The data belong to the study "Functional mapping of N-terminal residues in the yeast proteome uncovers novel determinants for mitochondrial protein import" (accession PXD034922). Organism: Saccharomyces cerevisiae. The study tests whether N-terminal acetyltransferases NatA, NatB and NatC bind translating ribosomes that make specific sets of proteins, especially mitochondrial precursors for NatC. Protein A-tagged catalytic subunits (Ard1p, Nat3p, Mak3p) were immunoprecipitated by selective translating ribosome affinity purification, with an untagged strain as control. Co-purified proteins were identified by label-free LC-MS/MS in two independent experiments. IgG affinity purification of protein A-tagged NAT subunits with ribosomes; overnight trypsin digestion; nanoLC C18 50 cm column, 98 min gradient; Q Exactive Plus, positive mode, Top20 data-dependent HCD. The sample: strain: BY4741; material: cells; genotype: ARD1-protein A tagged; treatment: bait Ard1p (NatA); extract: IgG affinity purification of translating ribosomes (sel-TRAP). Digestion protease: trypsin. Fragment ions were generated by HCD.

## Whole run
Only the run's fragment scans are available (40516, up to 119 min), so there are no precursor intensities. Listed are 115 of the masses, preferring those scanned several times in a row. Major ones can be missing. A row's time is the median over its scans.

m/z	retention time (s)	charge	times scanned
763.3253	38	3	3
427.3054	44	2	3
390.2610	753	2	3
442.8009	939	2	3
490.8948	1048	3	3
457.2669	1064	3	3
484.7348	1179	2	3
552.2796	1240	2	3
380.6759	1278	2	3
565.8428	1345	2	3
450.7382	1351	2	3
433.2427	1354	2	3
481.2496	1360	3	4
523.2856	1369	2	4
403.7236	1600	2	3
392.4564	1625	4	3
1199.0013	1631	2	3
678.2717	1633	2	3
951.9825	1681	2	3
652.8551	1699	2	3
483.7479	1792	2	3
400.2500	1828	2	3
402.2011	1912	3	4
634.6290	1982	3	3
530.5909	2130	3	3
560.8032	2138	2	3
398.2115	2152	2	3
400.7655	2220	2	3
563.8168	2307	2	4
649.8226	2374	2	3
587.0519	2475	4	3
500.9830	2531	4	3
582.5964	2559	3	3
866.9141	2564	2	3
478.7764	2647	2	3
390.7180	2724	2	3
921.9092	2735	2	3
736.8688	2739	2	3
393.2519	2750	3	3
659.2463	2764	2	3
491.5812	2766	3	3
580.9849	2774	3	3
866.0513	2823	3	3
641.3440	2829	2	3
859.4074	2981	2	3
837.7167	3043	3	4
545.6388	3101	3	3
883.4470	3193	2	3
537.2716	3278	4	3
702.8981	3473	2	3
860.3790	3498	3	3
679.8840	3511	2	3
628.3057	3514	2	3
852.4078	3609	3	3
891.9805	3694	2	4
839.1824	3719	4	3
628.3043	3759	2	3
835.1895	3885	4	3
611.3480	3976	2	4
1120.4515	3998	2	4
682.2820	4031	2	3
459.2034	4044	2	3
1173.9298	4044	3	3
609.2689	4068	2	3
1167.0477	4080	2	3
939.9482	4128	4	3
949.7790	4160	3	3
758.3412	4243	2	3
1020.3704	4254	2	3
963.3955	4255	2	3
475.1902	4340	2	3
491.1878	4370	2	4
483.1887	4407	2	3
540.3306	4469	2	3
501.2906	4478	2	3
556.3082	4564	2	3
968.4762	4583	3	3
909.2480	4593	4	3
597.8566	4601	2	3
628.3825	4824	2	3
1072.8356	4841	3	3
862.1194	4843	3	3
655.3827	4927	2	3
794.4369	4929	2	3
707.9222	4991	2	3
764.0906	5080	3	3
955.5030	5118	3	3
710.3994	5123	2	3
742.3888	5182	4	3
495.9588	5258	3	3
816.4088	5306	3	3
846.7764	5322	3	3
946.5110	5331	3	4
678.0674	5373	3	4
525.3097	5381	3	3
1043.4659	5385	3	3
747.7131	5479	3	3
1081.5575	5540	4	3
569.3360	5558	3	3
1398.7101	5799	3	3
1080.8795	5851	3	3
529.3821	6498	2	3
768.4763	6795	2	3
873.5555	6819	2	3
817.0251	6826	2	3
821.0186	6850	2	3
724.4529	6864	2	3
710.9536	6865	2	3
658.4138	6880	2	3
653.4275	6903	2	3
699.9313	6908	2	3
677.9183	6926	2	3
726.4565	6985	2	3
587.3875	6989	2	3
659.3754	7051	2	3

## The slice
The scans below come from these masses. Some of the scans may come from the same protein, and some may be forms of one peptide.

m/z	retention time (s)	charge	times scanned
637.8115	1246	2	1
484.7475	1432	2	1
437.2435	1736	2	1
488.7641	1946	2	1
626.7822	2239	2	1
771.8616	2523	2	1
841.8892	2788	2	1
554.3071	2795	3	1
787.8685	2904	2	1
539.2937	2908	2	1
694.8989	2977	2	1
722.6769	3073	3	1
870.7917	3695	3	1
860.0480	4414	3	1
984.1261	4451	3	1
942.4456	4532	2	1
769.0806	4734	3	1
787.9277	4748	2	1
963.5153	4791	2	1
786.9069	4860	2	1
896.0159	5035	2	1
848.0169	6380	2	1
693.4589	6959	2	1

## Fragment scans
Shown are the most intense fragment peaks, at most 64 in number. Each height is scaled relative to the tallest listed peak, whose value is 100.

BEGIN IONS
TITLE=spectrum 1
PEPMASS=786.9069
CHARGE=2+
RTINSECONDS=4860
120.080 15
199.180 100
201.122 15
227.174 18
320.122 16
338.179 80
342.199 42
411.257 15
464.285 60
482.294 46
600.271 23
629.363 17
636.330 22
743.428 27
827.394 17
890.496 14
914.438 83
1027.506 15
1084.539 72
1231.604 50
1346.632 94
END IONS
Marked peaks:
ion	m/z
y2	338.179
y4	600.271
y6	827.394
y7	914.438
y8	1027.506
y9	1084.539
y10	1231.604
y11	1346.632
b2	227.174
b3	342.199
a2	199.180
internal LS	201.122
internal DFG	320.122
immonium F	120.080
Proposed sequence: IIDFGLSNIFDYR
ID confidence: 99%
From: Serine/threonine-protein kinase KIN2 (KIN2, P13186)

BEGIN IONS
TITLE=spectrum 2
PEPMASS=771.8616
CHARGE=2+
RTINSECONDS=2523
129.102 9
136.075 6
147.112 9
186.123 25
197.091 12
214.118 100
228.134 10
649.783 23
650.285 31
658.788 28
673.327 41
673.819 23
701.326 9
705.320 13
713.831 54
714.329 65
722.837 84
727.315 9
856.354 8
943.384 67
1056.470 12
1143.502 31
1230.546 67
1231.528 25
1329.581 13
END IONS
Marked peaks:
ion	m/z
y6	727.315
y7	856.354
y8	943.384
y9	1056.470
y10	1143.502
y11	1230.546
b2	214.118
b2-17	197.091
a2	186.123
immonium Y	136.075
Proposed sequence: VNVSSISENMYGSR
ID confidence: 99%
From: Protein AIR2 (AIR2, Q12476)

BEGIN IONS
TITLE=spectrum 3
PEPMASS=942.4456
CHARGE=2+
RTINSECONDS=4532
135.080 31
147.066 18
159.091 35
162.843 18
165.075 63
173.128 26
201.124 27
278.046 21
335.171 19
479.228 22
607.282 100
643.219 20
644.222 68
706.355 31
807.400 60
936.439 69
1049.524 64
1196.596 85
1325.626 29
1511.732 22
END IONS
Marked peaks:
ion	m/z
y3	335.171
y5	479.228
y7	607.282
y8	706.355
y9	807.400
y10	936.439
y11	1049.524
y12	1196.596
y13	1325.626
y14	1511.732
b2	201.124
a2	173.128
immonium W	159.091
Proposed sequence: SLGDWEFLETVGAGSMGK
ID confidence: 99%
From: Serine/threonine-protein kinase KIN2 (KIN2, P13186)

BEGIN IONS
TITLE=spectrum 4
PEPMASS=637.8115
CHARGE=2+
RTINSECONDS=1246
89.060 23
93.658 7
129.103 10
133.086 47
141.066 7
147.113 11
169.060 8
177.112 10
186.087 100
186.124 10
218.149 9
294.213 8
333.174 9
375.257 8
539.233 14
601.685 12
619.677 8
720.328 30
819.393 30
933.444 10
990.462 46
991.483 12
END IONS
Marked peaks:
ion	m/z
y1	147.113
y2	218.149
y3	333.174
y6	720.328
y7	819.393
y8	933.444
y9	990.462
b2	186.087
y1-18	129.103
b2-17	169.060
Proposed sequence: ANVGNVQQMDAK
ID confidence: 99%
From: Protein PAL1 (PAL1, Q05518)

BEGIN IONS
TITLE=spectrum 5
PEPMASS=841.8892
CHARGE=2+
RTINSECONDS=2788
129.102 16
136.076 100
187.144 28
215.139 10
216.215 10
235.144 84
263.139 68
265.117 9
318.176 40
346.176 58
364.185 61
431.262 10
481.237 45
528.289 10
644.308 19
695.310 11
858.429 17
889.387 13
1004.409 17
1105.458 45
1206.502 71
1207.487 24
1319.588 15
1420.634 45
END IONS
Marked peaks:
ion	m/z
y3	318.176
y4	481.237
y5	644.308
y7	889.387
y8	1004.409
y9	1105.458
y10	1206.502
y11	1319.588
y12	1420.634
b2	263.139
b3	364.185
y1-18	129.102
b3-18	346.176
a2	235.144
internal TL-28	187.144
internal TL	215.139
internal YT	265.117
immonium Y	136.076
Proposed sequence: VYTLTTDNMYYGNK
ID confidence: 99%
From: Protein CFT1 (CFT1, Q06632)

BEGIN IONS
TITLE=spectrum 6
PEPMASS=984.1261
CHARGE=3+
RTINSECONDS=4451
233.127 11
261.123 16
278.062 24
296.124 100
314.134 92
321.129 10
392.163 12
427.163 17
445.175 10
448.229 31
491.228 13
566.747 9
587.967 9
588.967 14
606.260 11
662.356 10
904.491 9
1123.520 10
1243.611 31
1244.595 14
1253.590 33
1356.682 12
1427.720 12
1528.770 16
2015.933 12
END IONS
Marked peaks:
ion	m/z
y3	448.229
y5	662.356
y7	904.491
y10	1243.611
y11	1356.682
y12	1427.720
y13	1528.770
y18	2015.933
y20^2+	1123.520
y22^2+	1253.590
b3	314.134
b4	445.175
y22-18^2+	1244.595
b3-18	296.124
b4-18	427.163
internal PY-28	233.127
internal PY	261.123
internal MPY	392.163
internal PYMV	491.228
internal PYMVD	606.260
Proposed sequence: DPTMPYMVDTGDVTALDSHEITISWR
ID confidence: 90%
From: Elongator complex protein 1 (IKI3, Q06706)

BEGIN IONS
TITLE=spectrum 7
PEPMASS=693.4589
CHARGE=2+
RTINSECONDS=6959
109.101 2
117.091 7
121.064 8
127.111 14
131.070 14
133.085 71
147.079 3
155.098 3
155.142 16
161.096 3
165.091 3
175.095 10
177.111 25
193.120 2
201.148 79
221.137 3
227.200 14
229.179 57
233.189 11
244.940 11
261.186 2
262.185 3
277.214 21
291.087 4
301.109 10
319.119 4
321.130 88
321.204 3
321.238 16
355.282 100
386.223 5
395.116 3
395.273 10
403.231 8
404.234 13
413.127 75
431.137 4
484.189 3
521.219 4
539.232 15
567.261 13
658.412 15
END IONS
Marked peaks: nothing assigned
Proposed sequence: unidentified

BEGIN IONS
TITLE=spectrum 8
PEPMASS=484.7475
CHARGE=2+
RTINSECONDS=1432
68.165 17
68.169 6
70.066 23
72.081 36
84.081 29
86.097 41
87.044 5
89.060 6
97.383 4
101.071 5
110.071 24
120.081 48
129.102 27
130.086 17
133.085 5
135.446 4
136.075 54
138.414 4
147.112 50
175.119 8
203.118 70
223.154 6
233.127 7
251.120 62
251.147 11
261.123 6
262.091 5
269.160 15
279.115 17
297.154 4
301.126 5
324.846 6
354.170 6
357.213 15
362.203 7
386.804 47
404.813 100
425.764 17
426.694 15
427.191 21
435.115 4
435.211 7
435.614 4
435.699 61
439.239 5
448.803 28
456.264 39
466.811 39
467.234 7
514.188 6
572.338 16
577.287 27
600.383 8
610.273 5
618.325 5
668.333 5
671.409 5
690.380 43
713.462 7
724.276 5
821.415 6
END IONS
Marked peaks:
ion	m/z
y1	147.112
y3	362.203
y5	577.287
y6	690.380
y7	821.415
b2	279.115
y1-18	129.102
y1-17	130.086
a2	251.120
immonium K-17	84.081
immonium L/I	86.097
immonium Q	101.071
immonium F	120.081
Proposed sequence: FMISQSQK
ID confidence: 99%
From: Protein CFT1 (CFT1, Q06632)

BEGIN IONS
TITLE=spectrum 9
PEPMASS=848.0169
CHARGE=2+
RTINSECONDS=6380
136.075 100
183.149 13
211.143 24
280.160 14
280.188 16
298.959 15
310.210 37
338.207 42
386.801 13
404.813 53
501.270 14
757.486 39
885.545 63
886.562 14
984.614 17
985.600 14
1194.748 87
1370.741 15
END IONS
Marked peaks:
ion	m/z
y7	757.486
y8	885.545
y9	984.614
y11	1194.748
b3	338.207
b4	501.270
a3	310.210
internal PL-28	183.149
internal PL	211.143
immonium Y	136.075
Proposed sequence: [Gln->pyro-Glu]-QLIYPLVQVTLGVIR
ID confidence: 90%
From: Nucleolar complex protein 2 (NOC2, P39744)

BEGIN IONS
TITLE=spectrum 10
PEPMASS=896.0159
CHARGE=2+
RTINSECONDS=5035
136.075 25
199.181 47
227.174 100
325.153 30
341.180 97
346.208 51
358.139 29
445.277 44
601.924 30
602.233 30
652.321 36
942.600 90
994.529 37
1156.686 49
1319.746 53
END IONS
Marked peaks:
ion	m/z
y3	346.208
y4	445.277
y9	942.600
y11	1156.686
y12	1319.746
b4-18	341.180
internal LL-28	199.181
internal LL	227.174
immonium Y	136.075
Proposed sequence: SALSLYDVSLALLVAQK
ID confidence: 90%
From: Elongator complex protein 1 (IKI3, Q06706)

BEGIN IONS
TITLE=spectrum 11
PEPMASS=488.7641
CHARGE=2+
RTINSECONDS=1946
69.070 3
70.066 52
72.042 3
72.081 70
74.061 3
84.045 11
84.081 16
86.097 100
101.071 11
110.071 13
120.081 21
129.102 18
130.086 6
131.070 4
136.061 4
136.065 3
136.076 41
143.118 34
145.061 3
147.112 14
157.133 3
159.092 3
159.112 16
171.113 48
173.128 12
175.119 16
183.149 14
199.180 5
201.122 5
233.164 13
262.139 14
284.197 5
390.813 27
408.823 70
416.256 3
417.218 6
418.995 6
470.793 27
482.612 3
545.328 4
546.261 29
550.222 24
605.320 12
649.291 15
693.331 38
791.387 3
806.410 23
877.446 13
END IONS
Marked peaks:
ion	m/z
y1	175.119
y3	417.218
y4	546.261
y5	693.331
y6	806.410
y7	877.446
b2	171.113
b3	284.197
a2	143.118
immonium V	72.081
immonium E-18	84.045
immonium L/I	86.097
immonium Q	101.071
immonium F	120.081
Proposed sequence: VALFENQR
ID confidence: 99%
From: Peroxisomal membrane protein PEX31 (PEX31, P53203)

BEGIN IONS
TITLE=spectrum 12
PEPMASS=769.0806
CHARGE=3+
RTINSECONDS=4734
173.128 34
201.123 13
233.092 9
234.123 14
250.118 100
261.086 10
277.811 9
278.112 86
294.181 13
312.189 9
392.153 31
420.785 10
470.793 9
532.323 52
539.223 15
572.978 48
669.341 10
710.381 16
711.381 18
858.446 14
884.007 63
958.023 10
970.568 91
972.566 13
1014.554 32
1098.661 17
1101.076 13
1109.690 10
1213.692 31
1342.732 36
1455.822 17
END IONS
Marked peaks:
ion	m/z
y4	532.323
y8	970.568
y9	1098.661
y10	1213.692
y11	1342.732
y12	1455.822
y15^2+	884.007
y17^2+	1014.554
b2	278.112
b3	392.153
b4	539.223
b2-17	261.086
a2	250.118
internal PTL-18	294.181
internal PTL	312.189
internal PTLLED	669.341
Proposed sequence: NYNFPTLLEDKPILDFLPR
ID confidence: 99%
From: GTPase-interacting component 2 (GIC2, Q06648)

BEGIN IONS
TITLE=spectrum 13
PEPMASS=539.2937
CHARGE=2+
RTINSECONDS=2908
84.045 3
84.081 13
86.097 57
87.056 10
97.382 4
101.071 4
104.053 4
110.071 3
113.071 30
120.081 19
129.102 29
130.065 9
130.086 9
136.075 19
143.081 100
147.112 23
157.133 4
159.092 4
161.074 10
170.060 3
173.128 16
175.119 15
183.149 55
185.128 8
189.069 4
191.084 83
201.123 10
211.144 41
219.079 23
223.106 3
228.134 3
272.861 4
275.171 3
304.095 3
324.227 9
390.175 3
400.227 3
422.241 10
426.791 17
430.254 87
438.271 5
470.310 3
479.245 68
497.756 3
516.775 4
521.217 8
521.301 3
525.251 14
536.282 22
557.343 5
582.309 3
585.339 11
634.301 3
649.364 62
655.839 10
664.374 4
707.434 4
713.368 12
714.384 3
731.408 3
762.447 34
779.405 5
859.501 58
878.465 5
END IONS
Marked peaks:
ion	m/z
y1	147.112
y2	275.171
y3	422.241
y4	536.282
y5	649.364
y6	762.447
y7	859.501
y7^2+	430.254
b2	219.079
y1-18	129.102
y1-17	130.086
a2	191.084
internal PL-28	183.149
internal PL	211.144
internal IN	228.134
internal PLI	324.227
internal NFQ	390.175
internal PLIN	438.271
internal PLINF	585.339
immonium Q-17	84.045
immonium K-17	84.081
immonium L/I	86.097
immonium N	87.056
immonium Q	101.071
immonium M	104.053
immonium F	120.081
Proposed sequence: SMPLINFQK
ID confidence: 99%
From: Nucleolar complex protein 2 (NOC2, P39744)

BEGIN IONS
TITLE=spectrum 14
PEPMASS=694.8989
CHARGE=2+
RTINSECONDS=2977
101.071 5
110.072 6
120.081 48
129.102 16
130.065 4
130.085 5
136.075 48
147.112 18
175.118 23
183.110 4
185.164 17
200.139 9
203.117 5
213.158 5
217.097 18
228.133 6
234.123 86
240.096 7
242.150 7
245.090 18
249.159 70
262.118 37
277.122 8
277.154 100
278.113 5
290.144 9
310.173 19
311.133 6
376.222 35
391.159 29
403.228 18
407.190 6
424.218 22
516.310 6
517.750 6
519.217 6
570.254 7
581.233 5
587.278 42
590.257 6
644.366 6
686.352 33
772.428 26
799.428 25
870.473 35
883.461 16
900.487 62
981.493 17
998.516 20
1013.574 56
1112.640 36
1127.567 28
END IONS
Marked peaks:
ion	m/z
y1	175.118
y2	290.144
y3	403.228
y4	516.310
y5	644.366
y6	772.428
y7	900.487
y8	1013.574
y9	1112.640
b2	277.154
b3	376.222
y7-17	883.461
a2	249.159
internal VI-28	185.164
internal VI	213.158
internal IQ	242.150
immonium Q	101.071
immonium Y	136.075
Proposed sequence: LYVIQQQIIDR
ID confidence: 99%
From: Protein CFT1 (CFT1, Q06632)
Another precursor seems to contribute: NFEQALVYNYK (2+, m/z 694.85): y1 147.112, b2 262.118, y2 310.173, b3 391.159, y3 424.218, b4 519.217, y4 587.278, b5 590.257, y5 686.352, y6 799.428, y7 870.473, y9 1127.567

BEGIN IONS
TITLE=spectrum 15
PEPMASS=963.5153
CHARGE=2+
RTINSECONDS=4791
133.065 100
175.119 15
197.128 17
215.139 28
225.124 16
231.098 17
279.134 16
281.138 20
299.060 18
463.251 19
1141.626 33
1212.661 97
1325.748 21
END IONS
Marked peaks:
ion	m/z
y4	463.251
y10	1141.626
y11	1212.661
y12	1325.748
b2-18	225.124
a2	215.139
internal ET	231.098
Proposed sequence: ELETQIASFAFLINTTK
ID confidence: 90%
From: Nucleolar complex protein 2 (NOC2, P39744)

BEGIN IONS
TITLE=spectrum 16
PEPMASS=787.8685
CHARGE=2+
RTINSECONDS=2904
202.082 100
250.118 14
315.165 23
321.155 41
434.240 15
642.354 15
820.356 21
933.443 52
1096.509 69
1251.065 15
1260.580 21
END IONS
Marked peaks:
ion	m/z
y7	820.356
y8	933.443
y9	1096.509
b2	202.082
b3	315.165
Proposed sequence: SNIYYIQMEAEGR isolated at M+1
ID confidence: 90%
From: Protein CFT1 (CFT1, Q06632)

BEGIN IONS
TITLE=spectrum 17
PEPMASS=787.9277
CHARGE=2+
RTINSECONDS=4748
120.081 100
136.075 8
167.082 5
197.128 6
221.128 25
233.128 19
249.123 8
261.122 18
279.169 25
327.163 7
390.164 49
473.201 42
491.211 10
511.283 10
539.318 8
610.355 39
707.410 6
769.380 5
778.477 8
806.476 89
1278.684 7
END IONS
Marked peaks:
ion	m/z
y2	279.169
y6	769.380
b2	197.128
b5	539.318
b6	610.355
b7	707.410
b8	806.476
b12-18	1278.684
a8	778.477
internal TF-28	221.128
internal PY-28	233.128
internal TF	249.123
internal PY	261.122
internal PQT	327.163
internal PYE	390.164
internal PYET	491.211
internal PQTLA	511.283
immonium F	120.081
immonium Y	136.075
Proposed sequence: VPQTLAPVPYETFI
ID confidence: 90%
From: Large ribosomal subunit protein eL21A (RPL21A, Q02753) (or a close relative)

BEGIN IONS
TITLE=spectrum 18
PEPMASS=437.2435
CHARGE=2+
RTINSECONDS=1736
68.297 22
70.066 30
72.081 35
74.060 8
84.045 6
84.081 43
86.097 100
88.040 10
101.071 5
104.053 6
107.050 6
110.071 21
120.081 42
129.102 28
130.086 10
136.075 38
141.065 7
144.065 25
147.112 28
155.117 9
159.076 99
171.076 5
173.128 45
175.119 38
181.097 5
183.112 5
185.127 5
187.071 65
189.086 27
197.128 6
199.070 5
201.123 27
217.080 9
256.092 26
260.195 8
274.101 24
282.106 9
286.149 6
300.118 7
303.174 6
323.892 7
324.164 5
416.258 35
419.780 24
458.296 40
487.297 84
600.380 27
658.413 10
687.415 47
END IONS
Marked peaks:
ion	m/z
y1	175.119
y2	303.174
y3	416.258
y4	487.297
y5	600.380
y6	687.415
b2	187.071
b3	274.101
y2-17	286.149
b3-18	256.092
a1	88.040
a2	159.076
internal SL-28	173.128
internal SL-18	183.112
internal LA	185.127
internal SL	201.123
immonium Q-17	84.045
immonium L/I	86.097
immonium Q	101.071
Proposed sequence: DASLALQR
ID confidence: 99%
From: DNA polymerase epsilon subunit D (DPB4, Q04603)

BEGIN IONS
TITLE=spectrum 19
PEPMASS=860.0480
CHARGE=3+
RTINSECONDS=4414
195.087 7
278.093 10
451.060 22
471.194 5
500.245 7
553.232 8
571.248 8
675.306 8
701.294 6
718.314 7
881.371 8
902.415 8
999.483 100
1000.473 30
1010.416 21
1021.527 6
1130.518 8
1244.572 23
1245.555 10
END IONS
Marked peaks: nothing assigned
Proposed sequence: no confident match

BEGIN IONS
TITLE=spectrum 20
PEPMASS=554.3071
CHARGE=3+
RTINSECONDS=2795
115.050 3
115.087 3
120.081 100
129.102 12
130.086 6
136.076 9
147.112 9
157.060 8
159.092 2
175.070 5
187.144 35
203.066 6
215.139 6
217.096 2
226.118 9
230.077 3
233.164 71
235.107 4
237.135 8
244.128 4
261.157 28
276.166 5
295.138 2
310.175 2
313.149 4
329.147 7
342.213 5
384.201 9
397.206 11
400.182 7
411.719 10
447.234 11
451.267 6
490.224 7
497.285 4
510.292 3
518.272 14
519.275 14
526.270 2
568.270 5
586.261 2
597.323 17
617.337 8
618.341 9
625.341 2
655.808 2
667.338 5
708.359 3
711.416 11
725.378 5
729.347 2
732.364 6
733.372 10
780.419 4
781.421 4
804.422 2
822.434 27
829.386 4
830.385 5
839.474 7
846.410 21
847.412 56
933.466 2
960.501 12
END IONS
Marked peaks:
ion	m/z
y1	147.112
y2	310.175
y3	397.206
y4	510.292
y5	597.323
y6	725.378
y7	822.434
y7^2+	411.719
b2	215.139
b4	451.267
b6	711.416
b7	839.474
y1-18	129.102
y1-17	130.086
y6-17	708.359
y7-18	804.422
y8-17	933.466
a2	187.144
internal QP	226.118
internal FL-28	233.164
internal VH	237.135
internal FL	261.157
internal PQS-18	295.138
internal PQS	313.149
internal VHF	384.201
internal IVHF	497.285
immonium F	120.081
immonium Y	136.076
Proposed sequence: TIVHFLQPQSISYK
ID confidence: 99%
From: Putative Xaa-Pro aminopeptidase FRA1 (FRA1, Q07825)

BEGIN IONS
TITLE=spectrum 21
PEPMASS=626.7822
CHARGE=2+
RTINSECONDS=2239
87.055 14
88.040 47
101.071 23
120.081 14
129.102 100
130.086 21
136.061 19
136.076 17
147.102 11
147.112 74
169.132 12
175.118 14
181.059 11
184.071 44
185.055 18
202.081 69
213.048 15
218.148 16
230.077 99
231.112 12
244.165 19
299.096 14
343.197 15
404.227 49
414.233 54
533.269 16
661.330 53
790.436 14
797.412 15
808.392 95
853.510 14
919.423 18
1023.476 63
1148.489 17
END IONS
Marked peaks:
ion	m/z
y1	147.112
y2	218.148
y3	404.227
y4	533.269
y5	661.330
y6	808.392
y8	1023.476
b2	230.077
y1-18	129.102
y1-17	130.086
y7-17	919.423
b2-17	213.048
b3-18	299.096
a1	87.055
a2	202.081
immonium D	88.040
immonium Q	101.071
immonium F	120.081
Proposed sequence: NDSQFQEWAK
ID confidence: 99%
From: Protein PAL1 (PAL1, Q05518)

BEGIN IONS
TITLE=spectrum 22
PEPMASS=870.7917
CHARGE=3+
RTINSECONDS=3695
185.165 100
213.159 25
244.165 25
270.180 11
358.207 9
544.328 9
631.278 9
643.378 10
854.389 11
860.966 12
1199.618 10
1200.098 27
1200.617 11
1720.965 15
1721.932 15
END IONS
Marked peaks:
ion	m/z
y2	244.165
y3	358.207
y16^2+	860.966
b2	213.159
b3	270.180
a2	185.165
Proposed sequence: VIGYDENVPHAEGFQSGILLINPK
ID confidence: 60%
From: Protein CFT1 (CFT1, Q06632), if the peptide is right

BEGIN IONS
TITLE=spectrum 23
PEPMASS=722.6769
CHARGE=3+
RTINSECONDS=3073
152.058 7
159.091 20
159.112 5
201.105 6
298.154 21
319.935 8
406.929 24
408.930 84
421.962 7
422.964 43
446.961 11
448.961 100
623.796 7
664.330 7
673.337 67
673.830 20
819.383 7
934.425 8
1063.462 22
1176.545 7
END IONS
Marked peaks:
ion	m/z
y6	819.383
y7	934.425
y8	1063.462
y9	1176.545
b2-17	298.154
immonium W	159.091
Proposed sequence: WKPSFQN[Deamidated]TLEDTEQWQK
ID confidence: 65%
Competing matches: WKPSFQ[Deamidated]NTLEDTEQWQK 20%
From: Vacuolar protein sorting-associated protein 33 (VPS33, P20795)

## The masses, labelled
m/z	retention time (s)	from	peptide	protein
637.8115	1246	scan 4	ANVGNVQQMDAK	PAL1
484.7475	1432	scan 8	FMISQSQK	CFT1
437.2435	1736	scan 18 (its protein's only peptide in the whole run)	DASLALQR	DPB4 (rests on one peptide)
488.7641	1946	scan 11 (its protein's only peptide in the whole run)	VALFENQR	PEX31 (rests on one peptide)
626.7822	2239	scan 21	NDSQFQEWAK	PAL1
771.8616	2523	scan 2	VNVSSISENMYGSR	AIR2
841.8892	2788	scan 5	VYTLTTDNMYYGNK	CFT1
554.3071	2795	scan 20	TIVHFLQPQSISYK	FRA1
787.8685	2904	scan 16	SNIYYIQMEAEGR isolated at M+1	CFT1
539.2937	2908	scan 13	SMPLINFQK	NOC2
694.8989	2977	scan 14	LYVIQQQIIDR	CFT1
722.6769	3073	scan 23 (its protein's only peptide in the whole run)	WKPSFQN[Deamidated]TLEDTEQWQK (uncertain)	VPS33 (rests on one peptide)
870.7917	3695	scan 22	VIGYDENVPHAEGFQSGILLINPK (uncertain)	CFT1, if the peptide is right
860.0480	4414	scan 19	unknown	-
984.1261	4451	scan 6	DPTMPYMVDTGDVTALDSHEITISWR	IKI3
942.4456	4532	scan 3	SLGDWEFLETVGAGSMGK	KIN2
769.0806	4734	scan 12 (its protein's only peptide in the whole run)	NYNFPTLLEDKPILDFLPR	GIC2 (rests on one peptide)
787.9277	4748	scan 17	VPQTLAPVPYETFI	RPL21A (or a close relative)
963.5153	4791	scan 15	ELETQIASFAFLINTTK	NOC2
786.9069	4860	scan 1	IIDFGLSNIFDYR	KIN2
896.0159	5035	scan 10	SALSLYDVSLALLVAQK	IKI3
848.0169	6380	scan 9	[Gln->pyro-Glu]-QLIYPLVQVTLGVIR	NOC2
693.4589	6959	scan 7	unknown	-

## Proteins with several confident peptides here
- Scans 1 and 3: 2 peptides of Serine/threonine-protein kinase KIN2 (KIN2, P13186). These scans cover residues 95-112 and 264-276 of its 1147 residues.
- Scans 4 and 21: 2 peptides of Protein PAL1 (PAL1, Q05518). These scans cover residues 33-42 and 329-340 of its 499 residues.
- Scans 5, 8, 14 and 16: 4 peptides of Protein CFT1 (CFT1, Q06632). These scans cover residues 370-382, 913-926, 1097-1104 and 1269-1279 of its 1357 residues. Scan 22 may belong here too.
- Scans 6 and 10: 2 peptides of Elongator complex protein 1 (IKI3, Q06706). These scans cover residues 231-256 and 927-943 of its 1349 residues.
- Scans 9, 13 and 15: 3 peptides of Nucleolar complex protein 2 (NOC2, P39744). These scans cover residues 331-347, 376-384 and 470-484 of its 710 residues.